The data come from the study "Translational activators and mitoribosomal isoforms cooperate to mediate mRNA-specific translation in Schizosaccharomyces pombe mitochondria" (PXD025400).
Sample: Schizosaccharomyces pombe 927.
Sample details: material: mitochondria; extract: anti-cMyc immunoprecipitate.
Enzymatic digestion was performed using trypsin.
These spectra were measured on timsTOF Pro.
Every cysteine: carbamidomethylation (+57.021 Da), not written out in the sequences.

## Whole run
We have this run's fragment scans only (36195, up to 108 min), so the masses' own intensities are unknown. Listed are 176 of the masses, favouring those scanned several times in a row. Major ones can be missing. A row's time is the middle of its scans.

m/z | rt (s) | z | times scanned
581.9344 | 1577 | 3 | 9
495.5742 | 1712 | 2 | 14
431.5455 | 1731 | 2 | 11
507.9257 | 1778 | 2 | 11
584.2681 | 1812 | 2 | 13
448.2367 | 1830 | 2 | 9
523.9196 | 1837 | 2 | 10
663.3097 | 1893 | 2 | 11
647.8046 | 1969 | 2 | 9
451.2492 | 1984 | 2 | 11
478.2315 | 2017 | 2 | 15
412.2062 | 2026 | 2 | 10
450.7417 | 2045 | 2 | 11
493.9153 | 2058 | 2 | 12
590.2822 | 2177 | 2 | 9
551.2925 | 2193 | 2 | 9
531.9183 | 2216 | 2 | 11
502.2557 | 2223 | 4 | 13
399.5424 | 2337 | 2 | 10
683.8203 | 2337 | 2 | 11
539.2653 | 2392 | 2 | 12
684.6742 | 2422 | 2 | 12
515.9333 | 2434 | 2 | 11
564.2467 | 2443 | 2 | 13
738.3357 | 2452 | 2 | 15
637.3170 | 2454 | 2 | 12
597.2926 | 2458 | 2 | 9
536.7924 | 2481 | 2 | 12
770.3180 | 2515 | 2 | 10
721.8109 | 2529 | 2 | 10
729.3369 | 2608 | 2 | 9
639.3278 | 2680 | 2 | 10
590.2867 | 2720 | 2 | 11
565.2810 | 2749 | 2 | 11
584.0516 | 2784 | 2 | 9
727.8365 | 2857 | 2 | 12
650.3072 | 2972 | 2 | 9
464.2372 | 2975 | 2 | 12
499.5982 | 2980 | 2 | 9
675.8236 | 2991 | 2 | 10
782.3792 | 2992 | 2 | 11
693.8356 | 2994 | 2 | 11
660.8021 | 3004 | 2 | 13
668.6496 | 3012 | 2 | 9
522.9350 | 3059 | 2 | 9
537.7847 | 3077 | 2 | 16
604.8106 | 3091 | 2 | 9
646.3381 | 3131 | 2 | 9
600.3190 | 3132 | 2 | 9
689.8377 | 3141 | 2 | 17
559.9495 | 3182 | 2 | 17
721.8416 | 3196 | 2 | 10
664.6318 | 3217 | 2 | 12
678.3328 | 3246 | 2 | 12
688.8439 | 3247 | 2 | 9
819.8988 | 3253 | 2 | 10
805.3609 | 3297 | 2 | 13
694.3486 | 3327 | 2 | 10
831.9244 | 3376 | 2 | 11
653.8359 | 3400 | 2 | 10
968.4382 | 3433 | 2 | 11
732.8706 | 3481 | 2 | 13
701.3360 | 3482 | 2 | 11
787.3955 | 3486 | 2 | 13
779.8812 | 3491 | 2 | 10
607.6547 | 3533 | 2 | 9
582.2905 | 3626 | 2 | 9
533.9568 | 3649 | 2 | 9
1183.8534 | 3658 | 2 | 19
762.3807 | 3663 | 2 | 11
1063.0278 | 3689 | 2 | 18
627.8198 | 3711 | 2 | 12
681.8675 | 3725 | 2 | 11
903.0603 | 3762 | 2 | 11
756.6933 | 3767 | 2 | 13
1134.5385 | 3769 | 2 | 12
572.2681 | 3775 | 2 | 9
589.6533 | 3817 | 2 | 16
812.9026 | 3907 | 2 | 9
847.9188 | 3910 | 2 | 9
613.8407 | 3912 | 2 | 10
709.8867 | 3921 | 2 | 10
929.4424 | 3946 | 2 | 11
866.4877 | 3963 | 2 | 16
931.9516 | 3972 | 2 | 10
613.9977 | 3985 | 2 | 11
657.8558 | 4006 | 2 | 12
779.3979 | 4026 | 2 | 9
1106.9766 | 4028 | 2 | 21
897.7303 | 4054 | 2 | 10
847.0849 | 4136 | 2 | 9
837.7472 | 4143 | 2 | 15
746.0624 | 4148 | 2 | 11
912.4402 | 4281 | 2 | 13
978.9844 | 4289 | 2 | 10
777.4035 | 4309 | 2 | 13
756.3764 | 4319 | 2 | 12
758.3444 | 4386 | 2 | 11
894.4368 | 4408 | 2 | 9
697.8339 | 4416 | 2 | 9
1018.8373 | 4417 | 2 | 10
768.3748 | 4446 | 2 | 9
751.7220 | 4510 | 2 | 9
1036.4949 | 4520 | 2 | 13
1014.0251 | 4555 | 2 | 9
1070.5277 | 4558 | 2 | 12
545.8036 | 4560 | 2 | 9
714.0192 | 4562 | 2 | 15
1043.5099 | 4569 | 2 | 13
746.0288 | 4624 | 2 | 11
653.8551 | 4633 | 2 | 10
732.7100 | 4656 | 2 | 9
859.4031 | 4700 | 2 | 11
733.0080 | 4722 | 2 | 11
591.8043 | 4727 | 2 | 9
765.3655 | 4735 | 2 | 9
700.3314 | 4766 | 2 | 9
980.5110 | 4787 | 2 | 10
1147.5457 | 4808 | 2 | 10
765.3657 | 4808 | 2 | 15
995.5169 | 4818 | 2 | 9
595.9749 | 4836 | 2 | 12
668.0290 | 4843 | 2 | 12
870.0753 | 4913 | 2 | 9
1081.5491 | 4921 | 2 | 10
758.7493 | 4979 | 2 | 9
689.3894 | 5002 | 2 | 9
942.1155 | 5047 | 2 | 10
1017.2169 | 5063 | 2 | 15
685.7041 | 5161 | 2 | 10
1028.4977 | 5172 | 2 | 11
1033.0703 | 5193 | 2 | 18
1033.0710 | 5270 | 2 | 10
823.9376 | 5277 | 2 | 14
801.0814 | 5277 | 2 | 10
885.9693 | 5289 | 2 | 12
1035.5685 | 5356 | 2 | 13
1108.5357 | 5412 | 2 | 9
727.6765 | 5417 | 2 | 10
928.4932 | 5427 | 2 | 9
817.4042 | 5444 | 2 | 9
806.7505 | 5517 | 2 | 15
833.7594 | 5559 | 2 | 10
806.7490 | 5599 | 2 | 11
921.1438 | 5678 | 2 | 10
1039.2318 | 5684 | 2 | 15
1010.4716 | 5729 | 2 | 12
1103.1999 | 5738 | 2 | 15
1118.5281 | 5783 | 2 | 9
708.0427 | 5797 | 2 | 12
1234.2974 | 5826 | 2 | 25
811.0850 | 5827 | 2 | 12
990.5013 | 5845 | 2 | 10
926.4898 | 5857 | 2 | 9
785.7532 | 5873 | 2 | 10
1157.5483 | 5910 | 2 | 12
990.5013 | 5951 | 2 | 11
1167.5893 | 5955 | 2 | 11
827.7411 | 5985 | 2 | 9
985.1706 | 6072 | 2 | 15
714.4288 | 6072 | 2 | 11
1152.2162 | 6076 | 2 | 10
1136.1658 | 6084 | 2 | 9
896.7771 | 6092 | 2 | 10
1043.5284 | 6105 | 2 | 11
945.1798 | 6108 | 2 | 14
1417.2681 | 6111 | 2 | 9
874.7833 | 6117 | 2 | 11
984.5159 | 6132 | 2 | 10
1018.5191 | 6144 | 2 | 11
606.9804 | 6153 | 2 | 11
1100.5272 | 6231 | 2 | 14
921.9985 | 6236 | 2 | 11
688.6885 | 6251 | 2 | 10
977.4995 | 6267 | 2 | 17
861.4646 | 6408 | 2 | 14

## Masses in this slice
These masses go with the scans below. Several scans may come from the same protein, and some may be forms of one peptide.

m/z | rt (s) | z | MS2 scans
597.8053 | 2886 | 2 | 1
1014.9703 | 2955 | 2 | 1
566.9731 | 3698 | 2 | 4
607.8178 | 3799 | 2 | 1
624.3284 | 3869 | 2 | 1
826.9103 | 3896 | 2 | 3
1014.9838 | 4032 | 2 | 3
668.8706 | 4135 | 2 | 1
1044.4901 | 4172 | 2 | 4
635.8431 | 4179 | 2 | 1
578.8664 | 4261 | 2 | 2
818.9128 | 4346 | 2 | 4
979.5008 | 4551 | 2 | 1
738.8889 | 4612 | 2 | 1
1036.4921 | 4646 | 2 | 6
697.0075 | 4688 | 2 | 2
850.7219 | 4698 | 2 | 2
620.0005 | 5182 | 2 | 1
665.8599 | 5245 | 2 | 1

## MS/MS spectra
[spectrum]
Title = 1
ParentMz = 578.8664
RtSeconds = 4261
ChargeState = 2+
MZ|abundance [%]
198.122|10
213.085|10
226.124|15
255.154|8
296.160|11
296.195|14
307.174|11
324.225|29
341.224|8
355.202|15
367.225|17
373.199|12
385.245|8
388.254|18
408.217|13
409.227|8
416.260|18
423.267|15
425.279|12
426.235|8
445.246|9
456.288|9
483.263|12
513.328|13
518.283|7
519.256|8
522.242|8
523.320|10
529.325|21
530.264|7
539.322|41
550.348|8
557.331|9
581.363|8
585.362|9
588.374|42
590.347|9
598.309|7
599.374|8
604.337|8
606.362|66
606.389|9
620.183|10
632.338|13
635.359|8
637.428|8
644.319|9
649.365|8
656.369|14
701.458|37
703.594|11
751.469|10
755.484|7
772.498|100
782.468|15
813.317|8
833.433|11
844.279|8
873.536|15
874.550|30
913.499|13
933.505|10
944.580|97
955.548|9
Ion assignments:
388.254 y(3)
588.374 y(5)
701.458 y(6)
772.498 y(7)
873.536 y(8)
944.580 y(9)
385.245 b(4)
456.288 b(5)
513.328 y(10)-H2O^2
751.469 b(8)-H2O
Peptide matches:
1. IVATALSIIQK	confident, 99%
From: Small ribosomal subunit protein uS7m (rsm7, O13744)

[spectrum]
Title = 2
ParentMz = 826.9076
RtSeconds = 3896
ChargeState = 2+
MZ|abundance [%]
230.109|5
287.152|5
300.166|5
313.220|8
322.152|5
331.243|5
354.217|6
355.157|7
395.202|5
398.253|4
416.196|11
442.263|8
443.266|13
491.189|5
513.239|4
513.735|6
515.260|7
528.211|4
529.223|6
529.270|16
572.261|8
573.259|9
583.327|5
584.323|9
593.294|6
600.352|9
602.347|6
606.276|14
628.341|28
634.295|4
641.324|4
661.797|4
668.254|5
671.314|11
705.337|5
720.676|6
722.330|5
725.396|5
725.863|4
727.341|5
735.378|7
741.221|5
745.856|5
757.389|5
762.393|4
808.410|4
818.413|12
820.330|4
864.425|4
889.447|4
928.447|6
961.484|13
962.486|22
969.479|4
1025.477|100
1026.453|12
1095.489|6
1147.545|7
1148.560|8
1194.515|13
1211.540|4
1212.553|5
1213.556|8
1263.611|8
Ion assignments:
322.152 y(2)
671.314 y(5)
513.239 y(8)^2
1211.540 y(9)
606.276 y(9)^2
442.263 b(4)
628.341 b(5)
725.396 b(6)
735.378 y(6)-CH4SO
1147.545 y(9)-CH4SO
1194.515 y(9)-NH3
661.797 y(10)-NH3^2
355.157 int. PEQ
515.260 int. VTQW
1212.553 y(9) iso1
Peptide matches:
1. IVTQWPEQVSYM(ox)R	probable, 90%
From: Surfeit locus protein 4 homolog (SPCC970.06, O74559)

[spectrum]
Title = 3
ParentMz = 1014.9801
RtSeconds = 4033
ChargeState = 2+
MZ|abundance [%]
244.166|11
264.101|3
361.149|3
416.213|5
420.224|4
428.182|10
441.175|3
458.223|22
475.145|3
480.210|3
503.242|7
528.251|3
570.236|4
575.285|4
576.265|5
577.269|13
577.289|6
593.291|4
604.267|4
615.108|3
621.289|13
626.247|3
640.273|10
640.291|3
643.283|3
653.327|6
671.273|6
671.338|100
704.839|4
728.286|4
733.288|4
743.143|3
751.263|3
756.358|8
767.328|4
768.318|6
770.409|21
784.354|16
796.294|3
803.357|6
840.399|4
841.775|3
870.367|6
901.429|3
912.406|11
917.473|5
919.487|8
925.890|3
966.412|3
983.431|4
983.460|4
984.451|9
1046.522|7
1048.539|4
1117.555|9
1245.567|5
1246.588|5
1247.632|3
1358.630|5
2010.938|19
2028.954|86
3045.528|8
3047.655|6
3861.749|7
Ion assignments:
244.166 y(2)
416.213 y(4)
503.242 y(5)
671.338 y(7)
770.409 y(8)
917.473 y(9)
1046.522 y(10)
1117.555 y(11)
704.839 y(13)^2
458.223 b(4)
621.289 b(5)
784.354 b(6)
912.406 b(7)
983.460 b(8)
1358.630 b(11)
653.327 y(7)-H2O
604.267 b(5)-NH3
767.328 b(6)-NH3
966.412 b(8)-NH3
593.291 a(5)
756.358 a(6)
2028.954 p
428.182 int. PASGD
441.175 int. NYY
Peptide matches:
1. ITENYYQAEFVPASGDPK	confident, 99%
From: Uncharacterized protein C4H3.03c (SPAC4H3.03c, Q10211)

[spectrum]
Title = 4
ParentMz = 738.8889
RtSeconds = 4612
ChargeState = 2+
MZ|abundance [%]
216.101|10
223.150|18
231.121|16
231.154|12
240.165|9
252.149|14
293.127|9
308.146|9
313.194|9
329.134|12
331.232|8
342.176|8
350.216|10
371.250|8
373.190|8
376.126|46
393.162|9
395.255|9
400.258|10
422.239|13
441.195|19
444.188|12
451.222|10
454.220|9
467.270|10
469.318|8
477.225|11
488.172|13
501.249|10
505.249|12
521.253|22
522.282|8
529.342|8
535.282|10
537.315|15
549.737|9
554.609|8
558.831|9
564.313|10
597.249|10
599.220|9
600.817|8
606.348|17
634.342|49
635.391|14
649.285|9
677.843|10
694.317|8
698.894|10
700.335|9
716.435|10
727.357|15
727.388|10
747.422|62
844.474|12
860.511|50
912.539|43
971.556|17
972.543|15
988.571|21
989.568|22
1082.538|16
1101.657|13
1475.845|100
Ion assignments:
521.253 y(5)
634.342 y(6)
747.422 y(7)
860.511 y(8)
988.571 y(9)
1101.657 y(10)
376.126 b(3)
422.239 y(8)-NH3^2
971.556 y(9)-NH3
606.348 y(11)-H2O^2
989.568 y(9) iso1
Peptide matches:
1. SCQIQLLIDSATK	confident, 99%
From: Meiotically up-regulated gene 14 protein (mug14, Q9P5M9)

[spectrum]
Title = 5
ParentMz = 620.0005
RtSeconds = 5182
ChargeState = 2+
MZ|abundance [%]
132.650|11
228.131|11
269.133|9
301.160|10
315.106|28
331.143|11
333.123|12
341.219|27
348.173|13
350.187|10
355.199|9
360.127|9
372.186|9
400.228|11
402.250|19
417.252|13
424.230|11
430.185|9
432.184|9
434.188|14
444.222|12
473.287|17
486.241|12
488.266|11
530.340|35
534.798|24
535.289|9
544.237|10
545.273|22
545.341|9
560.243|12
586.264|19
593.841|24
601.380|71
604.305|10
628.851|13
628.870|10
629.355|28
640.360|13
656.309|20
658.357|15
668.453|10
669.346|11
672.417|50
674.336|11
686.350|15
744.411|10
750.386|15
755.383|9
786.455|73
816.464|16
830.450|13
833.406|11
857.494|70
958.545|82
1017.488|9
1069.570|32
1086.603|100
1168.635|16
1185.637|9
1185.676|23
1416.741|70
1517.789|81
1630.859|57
Ion assignments: no ion series assigned
Peptide matches: not identified

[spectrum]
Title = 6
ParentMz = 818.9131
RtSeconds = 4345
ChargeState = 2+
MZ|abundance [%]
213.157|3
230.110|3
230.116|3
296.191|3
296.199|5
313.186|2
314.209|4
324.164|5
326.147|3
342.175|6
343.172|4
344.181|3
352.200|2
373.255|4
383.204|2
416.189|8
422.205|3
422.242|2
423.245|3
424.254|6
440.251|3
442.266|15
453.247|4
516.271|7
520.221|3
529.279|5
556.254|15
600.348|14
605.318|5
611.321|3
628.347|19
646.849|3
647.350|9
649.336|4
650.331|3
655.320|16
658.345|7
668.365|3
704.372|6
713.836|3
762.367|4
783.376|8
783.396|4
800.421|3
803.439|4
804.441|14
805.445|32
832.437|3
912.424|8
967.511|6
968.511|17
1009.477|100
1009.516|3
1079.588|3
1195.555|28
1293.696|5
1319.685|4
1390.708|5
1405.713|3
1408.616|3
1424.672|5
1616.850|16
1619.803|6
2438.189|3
Compared with scan 2, this peptide measures about 15.99 Da lighter. The peaks in common include scan 2's b(4) and b(5). Shifted by that mass: scan 2's y(5) to 655.320, y(9) to 1195.555.
Ion assignments:
556.254 y(4)
655.320 y(5)
783.376 y(6)
912.424 y(7)
1009.477 y(8)
1195.555 y(9)
1424.672 y(11)
762.367 y(12)^2
213.157 b(2)
314.209 b(3)
442.266 b(4)
628.347 b(5)
296.199 b(3)-H2O
424.254 b(4)-H2O
611.321 b(5)-NH3
600.348 a(5)
416.189 int. TQW
Peptide matches:
1. IVTQWPEQVSYMR	confident, 99%
From: Surfeit locus protein 4 homolog (SPCC970.06, O74559)

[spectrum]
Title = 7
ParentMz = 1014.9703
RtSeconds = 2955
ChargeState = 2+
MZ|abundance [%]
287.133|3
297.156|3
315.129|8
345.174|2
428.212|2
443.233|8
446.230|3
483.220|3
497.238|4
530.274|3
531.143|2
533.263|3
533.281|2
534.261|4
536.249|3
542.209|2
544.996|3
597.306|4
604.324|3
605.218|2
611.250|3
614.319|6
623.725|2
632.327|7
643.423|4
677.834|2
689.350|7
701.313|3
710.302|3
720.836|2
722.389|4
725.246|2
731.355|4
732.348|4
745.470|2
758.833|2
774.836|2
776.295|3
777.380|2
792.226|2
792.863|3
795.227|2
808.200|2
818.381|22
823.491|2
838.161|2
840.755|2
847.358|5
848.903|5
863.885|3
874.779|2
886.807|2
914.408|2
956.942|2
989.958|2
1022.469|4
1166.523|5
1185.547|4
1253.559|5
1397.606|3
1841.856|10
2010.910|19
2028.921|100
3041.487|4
Ion assignments:
443.233 y(4)
530.274 y(5)
731.355 y(8)
818.381 y(9)
1022.469 y(11)
1166.523 y(13)
1253.559 y(14)
1397.606 y(16)
848.903 y(19)^2
446.230 b(5)
533.263 b(6)
632.327 b(7)
689.350 b(8)
315.129 b(4)-H2O
428.212 b(5)-H2O
614.319 b(7)-H2O
Peptide matches:
1. STGSLSVGSSGSGFSSGGSGNPR	confident, 99%
From: Protein sts5 (sts5, O74454)

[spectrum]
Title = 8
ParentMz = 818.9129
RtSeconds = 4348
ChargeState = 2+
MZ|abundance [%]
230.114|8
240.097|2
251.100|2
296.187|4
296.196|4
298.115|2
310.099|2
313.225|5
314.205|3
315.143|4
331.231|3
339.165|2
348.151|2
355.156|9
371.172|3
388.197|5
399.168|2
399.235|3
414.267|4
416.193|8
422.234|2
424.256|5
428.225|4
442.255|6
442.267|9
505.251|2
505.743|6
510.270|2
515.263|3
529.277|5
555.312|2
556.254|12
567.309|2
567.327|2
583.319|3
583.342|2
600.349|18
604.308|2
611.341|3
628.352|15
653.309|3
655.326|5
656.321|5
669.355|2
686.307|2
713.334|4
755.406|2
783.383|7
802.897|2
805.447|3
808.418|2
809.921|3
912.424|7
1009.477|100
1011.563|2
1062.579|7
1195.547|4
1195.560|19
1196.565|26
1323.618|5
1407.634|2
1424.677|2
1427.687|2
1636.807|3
Same precursor as scan 6 and at about the same time. Recurring here: scan 6's b(5), y(4), y(5), y(6), y(7), y(8), y(9) and y(11).
Ion assignments:
556.254 y(4)
655.326 y(5)
783.383 y(6)
912.424 y(7)
1009.477 y(8)
505.251 y(8)^2
1195.560 y(9)
1323.618 y(10)
1424.677 y(11)
314.205 b(3)
442.267 b(4)
628.352 b(5)
653.309 y(10)-H2O^2
1407.634 y(11)-NH3
296.196 b(3)-H2O
424.256 b(4)-H2O
600.349 a(5)
809.921 p-H2O^2
230.114 int. TQ
416.193 int. TQW
515.263 int. VTQW
1196.565 y(9) iso1
Peptide matches:
1. IVTQWPEQVSYMR	confident, 99%
From: Surfeit locus protein 4 homolog (SPCC970.06, O74559)

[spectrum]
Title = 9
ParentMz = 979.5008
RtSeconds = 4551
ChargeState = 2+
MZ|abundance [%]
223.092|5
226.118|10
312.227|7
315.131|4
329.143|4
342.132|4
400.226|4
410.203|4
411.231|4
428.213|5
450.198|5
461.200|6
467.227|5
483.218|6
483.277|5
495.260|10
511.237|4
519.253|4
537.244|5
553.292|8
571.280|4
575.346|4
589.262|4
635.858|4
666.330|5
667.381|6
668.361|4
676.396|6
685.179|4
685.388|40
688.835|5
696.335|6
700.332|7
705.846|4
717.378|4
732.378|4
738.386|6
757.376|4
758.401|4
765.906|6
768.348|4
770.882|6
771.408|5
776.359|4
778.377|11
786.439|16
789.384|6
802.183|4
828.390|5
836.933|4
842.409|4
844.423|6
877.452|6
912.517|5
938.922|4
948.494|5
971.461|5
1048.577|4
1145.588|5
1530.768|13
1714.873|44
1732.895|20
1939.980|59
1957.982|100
Ion assignments:
685.388 y(6)
786.439 y(7)
1048.577 y(9)
1530.768 y(14)
765.906 y(14)^2
315.131 b(3)
428.213 b(4)
696.335 b(7)
667.381 y(6)-H2O
668.361 y(6)-NH3
1145.588 y(10)-H2O
757.376 y(14)-NH3^2
410.203 b(4)-H2O
467.227 b(5)-H2O
778.377 b(8)-NH3
589.262 int. PNVDY
Peptide matches:
1. QEGLGPNVDYVTPNLVDK	probable, 90%
From: Uncharacterized protein C4H3.03c (SPAC4H3.03c, Q10211)

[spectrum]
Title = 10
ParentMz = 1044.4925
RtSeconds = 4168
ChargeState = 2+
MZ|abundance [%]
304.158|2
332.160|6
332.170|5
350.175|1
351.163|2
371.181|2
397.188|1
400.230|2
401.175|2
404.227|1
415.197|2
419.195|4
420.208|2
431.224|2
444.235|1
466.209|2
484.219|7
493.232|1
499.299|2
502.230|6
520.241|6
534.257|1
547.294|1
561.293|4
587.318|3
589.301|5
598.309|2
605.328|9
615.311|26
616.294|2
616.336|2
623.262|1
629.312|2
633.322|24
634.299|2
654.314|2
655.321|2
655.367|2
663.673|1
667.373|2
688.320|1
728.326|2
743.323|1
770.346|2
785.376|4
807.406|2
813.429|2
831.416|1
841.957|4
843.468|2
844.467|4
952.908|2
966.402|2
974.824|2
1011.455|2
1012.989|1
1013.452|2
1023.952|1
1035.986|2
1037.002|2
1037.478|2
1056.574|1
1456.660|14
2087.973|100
Ion assignments:
404.227 y(3)
654.314 y(5)
1011.455 y(8)
623.262 y(10)^2
728.326 y(12)^2
332.160 b(3)
419.195 b(4)
520.241 b(5)
633.322 b(6)
843.468 b(8)
401.175 b(4)-H2O
502.230 b(5)-H2O
615.311 b(6)-H2O
605.328 a(6)
1035.986 p-NH3^2
2087.973 p
Peptide matches:
1. SPFSTIPLSM(ox)NQDSYQTR	probable, 90%
From: Surfeit locus protein 4 homolog (SPCC970.06, O74559)

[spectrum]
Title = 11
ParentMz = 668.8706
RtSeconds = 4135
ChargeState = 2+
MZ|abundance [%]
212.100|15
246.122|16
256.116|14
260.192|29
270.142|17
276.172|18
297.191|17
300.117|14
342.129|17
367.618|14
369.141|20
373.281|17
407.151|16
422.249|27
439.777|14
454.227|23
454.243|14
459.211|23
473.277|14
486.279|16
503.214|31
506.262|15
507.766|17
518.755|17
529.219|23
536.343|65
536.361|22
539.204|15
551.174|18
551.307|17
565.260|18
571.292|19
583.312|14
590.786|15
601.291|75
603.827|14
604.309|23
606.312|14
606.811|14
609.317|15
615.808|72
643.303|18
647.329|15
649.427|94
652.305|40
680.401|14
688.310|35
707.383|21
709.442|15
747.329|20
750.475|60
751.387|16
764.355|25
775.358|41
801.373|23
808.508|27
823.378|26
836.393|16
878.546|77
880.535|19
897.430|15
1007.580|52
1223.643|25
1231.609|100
Ion assignments:
260.192 y(2)
373.281 y(3)
536.343 y(4)
649.427 y(5)
750.475 y(6)
878.546 y(7)
439.777 y(7)^2
1007.580 y(8)
1223.643 y(10)
459.211 b(4)
688.310 b(6)
603.827 y(10)-NH3^2
506.262 int. QTLY
Peptide matches:
1. LSEEQTLYIIK	confident, 99%
From: Serine/threonine-protein phosphatase 2B catalytic subunit (ppb1, Q12705)

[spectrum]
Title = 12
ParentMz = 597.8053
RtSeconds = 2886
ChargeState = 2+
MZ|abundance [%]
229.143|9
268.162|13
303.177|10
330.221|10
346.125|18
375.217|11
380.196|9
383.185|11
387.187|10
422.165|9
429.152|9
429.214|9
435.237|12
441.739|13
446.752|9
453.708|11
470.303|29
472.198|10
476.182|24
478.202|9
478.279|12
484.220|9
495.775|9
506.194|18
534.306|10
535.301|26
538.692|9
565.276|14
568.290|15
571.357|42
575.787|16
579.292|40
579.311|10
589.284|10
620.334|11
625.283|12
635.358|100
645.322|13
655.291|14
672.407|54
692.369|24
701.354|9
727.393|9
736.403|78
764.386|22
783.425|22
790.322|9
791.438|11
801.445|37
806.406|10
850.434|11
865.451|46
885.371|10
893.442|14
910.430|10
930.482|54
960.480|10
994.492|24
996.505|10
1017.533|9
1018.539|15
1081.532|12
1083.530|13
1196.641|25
Ion assignments:
435.237 y(3)
534.306 y(4)
635.358 y(5)
736.403 y(6)
865.451 y(7)
994.492 y(8)
1081.532 y(9)
571.357 y(5)-CH4SO
672.407 y(6)-CH4SO
801.445 y(7)-CH4SO
1017.533 y(9)-CH4SO
589.284 p-NH3^2
346.125 int. SEE
Peptide matches:
1. LSEETTVLM(ox)R	confident, 99%
From: Actin-related protein 2 (arp2, Q9UUJ1)

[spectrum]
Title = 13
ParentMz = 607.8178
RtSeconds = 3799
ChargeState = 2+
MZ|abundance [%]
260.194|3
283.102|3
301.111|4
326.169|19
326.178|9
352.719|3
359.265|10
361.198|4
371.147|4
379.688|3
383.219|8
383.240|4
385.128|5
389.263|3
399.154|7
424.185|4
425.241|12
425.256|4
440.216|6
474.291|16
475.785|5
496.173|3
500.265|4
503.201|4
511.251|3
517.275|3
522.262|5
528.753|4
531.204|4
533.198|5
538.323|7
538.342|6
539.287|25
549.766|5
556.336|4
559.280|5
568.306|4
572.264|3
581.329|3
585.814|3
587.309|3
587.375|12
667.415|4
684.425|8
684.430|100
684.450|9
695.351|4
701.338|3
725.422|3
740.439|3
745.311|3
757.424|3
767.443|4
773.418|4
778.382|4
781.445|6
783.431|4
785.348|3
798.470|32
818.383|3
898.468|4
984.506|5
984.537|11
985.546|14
Ion assignments:
260.194 y(2)
359.265 y(3)
474.291 y(4)
587.375 y(5)
684.430 y(6)
798.470 y(7)
984.537 y(9)
531.204 b(5)
781.445 y(7)-NH3
399.154 b(4)-H2O
283.102 int. GEN-H2O
301.111 int. GEN
326.169 int. PID
425.241 int. PIDV
440.216 int. NPID
538.323 int. PIDVL
Peptide matches:
1. ETGENPIDVLK	confident, 99%
From: Small ribosomal subunit protein uS7m (rsm7, O13744)

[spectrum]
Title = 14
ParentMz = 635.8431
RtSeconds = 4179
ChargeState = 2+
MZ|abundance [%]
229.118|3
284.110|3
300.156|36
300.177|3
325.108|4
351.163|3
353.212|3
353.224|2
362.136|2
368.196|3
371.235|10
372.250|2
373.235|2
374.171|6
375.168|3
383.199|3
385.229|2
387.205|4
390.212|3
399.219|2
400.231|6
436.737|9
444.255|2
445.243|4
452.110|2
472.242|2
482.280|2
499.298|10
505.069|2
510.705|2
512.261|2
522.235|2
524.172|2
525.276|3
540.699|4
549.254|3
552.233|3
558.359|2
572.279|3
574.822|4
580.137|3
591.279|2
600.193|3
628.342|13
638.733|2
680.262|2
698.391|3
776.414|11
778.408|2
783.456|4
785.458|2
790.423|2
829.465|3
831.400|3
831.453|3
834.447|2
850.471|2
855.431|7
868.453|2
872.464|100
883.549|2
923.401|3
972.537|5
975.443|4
Ion assignments:
400.231 y(3)
499.298 y(4)
628.342 y(5)
872.464 y(7)
436.737 y(7)^2
229.118 b(2)
300.156 b(3)
399.219 b(4)
383.199 y(3)-NH3
482.280 y(4)-NH3
855.431 y(7)-NH3
374.171 int. PFE
Peptide matches:
1. IDAVPFEVPQR	confident, 99%
From: Protein sts5 (sts5, O74454)

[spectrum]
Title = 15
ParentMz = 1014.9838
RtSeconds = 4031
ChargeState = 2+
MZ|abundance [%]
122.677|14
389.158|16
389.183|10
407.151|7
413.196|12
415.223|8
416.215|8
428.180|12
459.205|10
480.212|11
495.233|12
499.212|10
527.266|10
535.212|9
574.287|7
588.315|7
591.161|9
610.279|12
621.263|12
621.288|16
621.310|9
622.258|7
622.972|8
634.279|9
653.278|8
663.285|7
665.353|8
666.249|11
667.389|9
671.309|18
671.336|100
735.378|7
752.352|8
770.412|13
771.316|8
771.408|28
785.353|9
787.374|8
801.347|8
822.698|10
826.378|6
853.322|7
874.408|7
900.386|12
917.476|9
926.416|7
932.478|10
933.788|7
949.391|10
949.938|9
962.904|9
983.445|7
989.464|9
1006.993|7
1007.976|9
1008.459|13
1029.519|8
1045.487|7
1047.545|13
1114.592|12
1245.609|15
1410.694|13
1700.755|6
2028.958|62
The same precursor as scan 3 and at about the same time. The peaks in common include that scan's b(5), b(8), y(4), y(7), y(8) and y(9).
Ion assignments:
416.215 y(4)
574.287 y(6)
671.336 y(7)
770.412 y(8)
917.476 y(9)
1245.609 y(12)
621.288 b(5)
983.445 b(8)
949.938 y(17)-NH3^2
2028.958 p
428.180 int. PASGD
Peptide matches:
1. ITENYYQAEFVPASGDPK	probable, 90%
From: Uncharacterized protein C4H3.03c (SPAC4H3.03c, Q10211)

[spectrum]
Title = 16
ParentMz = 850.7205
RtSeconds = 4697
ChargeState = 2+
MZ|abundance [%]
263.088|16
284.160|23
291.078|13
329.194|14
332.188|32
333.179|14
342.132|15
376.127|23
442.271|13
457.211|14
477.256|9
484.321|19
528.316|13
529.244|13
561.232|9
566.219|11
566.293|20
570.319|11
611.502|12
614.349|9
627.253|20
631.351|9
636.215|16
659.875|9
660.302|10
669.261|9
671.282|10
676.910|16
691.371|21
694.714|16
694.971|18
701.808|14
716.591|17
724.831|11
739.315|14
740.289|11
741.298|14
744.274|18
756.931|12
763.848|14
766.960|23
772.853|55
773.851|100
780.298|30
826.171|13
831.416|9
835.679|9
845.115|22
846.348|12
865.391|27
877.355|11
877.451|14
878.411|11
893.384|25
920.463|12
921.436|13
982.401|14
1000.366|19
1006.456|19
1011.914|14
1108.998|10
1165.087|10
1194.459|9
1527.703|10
Ion assignments: no ion series assigned
Peptide matches: unknown

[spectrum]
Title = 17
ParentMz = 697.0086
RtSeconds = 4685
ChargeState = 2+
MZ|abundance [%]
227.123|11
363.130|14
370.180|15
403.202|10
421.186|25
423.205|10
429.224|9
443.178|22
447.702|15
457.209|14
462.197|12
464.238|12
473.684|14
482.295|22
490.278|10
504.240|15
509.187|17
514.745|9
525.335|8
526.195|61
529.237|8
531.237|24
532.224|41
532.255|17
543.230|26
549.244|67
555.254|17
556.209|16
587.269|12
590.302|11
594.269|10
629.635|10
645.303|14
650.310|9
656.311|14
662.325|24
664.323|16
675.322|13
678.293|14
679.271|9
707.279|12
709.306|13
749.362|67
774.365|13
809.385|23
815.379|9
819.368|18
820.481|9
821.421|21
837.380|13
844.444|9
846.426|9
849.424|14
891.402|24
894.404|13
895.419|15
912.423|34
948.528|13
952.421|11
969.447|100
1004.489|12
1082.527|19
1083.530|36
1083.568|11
Ion assignments: no ion series assigned
Peptide matches: not identified

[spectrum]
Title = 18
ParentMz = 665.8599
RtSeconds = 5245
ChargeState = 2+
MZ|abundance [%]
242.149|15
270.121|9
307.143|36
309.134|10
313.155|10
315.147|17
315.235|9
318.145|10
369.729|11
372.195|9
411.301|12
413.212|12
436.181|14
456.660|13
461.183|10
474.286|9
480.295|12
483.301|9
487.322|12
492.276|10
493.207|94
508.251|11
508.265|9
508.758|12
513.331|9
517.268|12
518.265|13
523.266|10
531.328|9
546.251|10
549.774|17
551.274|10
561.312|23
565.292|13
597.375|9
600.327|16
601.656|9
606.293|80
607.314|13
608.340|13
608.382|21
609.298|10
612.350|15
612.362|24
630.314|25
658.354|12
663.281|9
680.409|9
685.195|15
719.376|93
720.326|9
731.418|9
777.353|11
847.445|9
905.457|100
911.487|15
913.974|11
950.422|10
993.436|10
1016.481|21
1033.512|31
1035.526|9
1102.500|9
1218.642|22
Ion assignments:
307.143 y(2)
436.181 y(3)
493.207 y(4)
606.293 y(5)
719.376 y(6)
905.457 y(7)
1033.512 y(8)
612.350 b(5)
1016.481 y(8)-NH3
508.251 y(8)-H2O^2
565.292 y(9)-NH3^2
242.149 int. LQ
315.147 int. QW
508.758 y(8)-H2O^2 iso1
Peptide matches:
1. IALQWILGECK	confident, 99%
From: Small ribosomal subunit protein uS7m (rsm7, O13744)

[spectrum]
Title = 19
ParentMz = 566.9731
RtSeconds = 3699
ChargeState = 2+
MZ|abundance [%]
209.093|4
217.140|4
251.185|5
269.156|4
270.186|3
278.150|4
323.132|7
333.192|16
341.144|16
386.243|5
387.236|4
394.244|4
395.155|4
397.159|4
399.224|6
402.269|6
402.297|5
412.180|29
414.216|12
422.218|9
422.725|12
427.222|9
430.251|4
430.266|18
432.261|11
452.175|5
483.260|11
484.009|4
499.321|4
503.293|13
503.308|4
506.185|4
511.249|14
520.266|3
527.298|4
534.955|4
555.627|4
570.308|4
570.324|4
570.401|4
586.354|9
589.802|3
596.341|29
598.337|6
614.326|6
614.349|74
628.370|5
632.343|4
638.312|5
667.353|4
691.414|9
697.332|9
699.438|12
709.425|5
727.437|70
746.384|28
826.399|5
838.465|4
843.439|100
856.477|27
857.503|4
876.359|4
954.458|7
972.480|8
Ion assignments: no ion series assigned
Peptide matches: none found

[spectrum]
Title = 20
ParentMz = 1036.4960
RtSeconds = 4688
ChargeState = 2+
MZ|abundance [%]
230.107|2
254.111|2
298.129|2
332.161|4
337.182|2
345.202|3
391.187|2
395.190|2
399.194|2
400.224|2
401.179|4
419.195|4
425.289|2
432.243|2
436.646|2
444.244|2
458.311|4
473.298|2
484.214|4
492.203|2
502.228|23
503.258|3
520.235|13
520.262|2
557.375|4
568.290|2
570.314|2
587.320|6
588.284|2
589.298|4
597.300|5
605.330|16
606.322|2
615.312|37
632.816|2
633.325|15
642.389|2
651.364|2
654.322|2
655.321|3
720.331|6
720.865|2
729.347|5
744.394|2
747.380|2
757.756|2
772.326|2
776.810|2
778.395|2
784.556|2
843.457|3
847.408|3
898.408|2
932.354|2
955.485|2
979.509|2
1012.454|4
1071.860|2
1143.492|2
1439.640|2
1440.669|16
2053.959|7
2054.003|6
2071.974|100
Compared with scan 10, this peptide measures about 15.99 Da lighter. Shared peaks include that scan's b(3), b(4), b(5), b(6), b(8) and y(5). Moved by the same mass, divided by the ion's charge: that scan's y(12)^2 to 720.331.
Ion assignments:
654.322 y(5)
1439.640 y(12)
720.331 y(12)^2
332.161 b(3)
419.195 b(4)
520.235 b(5)
633.325 b(6)
843.457 b(8)
401.179 b(4)-H2O
502.228 b(5)-H2O
615.312 b(6)-H2O
605.330 a(6)
2071.974 p
Peptide matches:
1. SPFSTIPLSMNQDSYQTR	probable, 90%
From: Surfeit locus protein 4 homolog (SPCC970.06, O74559)

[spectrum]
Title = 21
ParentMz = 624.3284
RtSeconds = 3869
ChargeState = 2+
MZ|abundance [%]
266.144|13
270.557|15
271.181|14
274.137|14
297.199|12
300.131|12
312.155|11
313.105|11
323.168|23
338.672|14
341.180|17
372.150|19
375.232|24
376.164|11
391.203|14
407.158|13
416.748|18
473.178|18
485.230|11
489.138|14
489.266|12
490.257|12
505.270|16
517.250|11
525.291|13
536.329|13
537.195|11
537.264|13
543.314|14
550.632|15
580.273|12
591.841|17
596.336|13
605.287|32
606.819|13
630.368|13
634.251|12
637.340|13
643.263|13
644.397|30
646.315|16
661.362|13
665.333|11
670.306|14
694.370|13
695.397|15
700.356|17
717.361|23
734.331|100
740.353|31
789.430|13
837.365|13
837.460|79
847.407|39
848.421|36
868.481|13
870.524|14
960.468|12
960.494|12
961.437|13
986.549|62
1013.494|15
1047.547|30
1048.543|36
Ion assignments:
375.232 y(3)
490.257 y(4)
605.287 y(5)
734.331 y(6)
847.407 y(7)
960.494 y(8)
1047.547 y(9)
1048.543 y(9) iso1
Peptide matches:
1. SLSLIEDDTVR	confident, 99%
From: Protein sts5 (sts5, O74454)

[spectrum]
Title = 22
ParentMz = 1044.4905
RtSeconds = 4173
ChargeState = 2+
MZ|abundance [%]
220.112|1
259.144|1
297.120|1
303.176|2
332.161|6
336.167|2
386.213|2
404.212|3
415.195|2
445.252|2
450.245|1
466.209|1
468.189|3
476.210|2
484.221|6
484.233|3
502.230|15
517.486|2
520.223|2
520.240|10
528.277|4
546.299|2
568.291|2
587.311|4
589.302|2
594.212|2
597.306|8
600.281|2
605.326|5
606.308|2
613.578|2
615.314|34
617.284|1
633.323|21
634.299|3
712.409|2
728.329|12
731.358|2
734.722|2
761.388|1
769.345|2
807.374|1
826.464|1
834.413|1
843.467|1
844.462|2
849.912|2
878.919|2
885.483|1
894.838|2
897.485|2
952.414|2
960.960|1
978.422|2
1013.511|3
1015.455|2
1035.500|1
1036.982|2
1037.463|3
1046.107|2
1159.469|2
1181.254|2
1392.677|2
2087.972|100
Same precursor as scan 10 and at about the same time. Recurring here: that scan's b(3), b(5), b(6), b(8) and y(12)^2.
Ion assignments:
769.345 y(6)
728.329 y(12)^2
878.919 y(15)^2
332.161 b(3)
520.240 b(5)
633.323 b(6)
843.467 b(8)
259.144 y(2)-NH3
386.213 y(3)-H2O
502.230 b(5)-H2O
615.314 b(6)-H2O
605.326 a(6)
2087.972 p
Peptide matches:
1. SPFSTIPLSM(ox)NQDSYQTR	probable, 90%
From: Surfeit locus protein 4 homolog (SPCC970.06, O74559)

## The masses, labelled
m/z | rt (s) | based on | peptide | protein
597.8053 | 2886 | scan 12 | LSEETTVLM(ox)R | arp2
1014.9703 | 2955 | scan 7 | STGSLSVGSSGSGFSSGGSGNPR | sts5
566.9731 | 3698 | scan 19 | unknown | -
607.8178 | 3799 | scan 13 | ETGENPIDVLK | rsm7
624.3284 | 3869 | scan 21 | SLSLIEDDTVR | sts5
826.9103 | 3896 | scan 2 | IVTQWPEQVSYM(ox)R | SPCC970.06
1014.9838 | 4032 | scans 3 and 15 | ITENYYQAEFVPASGDPK | SPAC4H3.03c
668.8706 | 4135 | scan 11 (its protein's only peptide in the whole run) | LSEEQTLYIIK | ppb1 (rests on one peptide)
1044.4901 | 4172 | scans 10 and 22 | SPFSTIPLSM(ox)NQDSYQTR | SPCC970.06
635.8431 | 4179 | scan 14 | IDAVPFEVPQR | sts5
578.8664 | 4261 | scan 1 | IVATALSIIQK | rsm7
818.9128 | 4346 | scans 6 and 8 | IVTQWPEQVSYMR | SPCC970.06
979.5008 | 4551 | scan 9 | QEGLGPNVDYVTPNLVDK | SPAC4H3.03c
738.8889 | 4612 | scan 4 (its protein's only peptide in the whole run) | SCQIQLLIDSATK | mug14 (rests on one peptide)
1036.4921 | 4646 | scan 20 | SPFSTIPLSMNQDSYQTR | SPCC970.06
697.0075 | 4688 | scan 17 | unknown | -
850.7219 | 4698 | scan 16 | unknown | -
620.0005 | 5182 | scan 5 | unknown | -
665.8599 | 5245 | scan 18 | IALQWILGECK | rsm7

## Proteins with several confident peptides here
- Scans 1, 13 and 18: 3 peptides of Small ribosomal subunit protein uS7m (rsm7, O13744). These scans cover residues 145-166 and 202-212 of its 259 residues.
- Scans 2, 6, 8, 10, 20 and 22: 2 peptides of Surfeit locus protein 4 homolog (SPCC970.06, O74559). These scans cover residues 5-22 and 73-85 of its 302 residues.
- Scans 3, 9 and 15: 2 peptides of Uncharacterized protein C4H3.03c (SPAC4H3.03c, Q10211). These scans cover residues 152-169 and 218-235 of its 649 residues.
- Scans 7, 14 and 21: 3 peptides of Protein sts5 (sts5, O74454). These scans cover residues 261-283, 386-396 and 859-869 of its 1066 residues.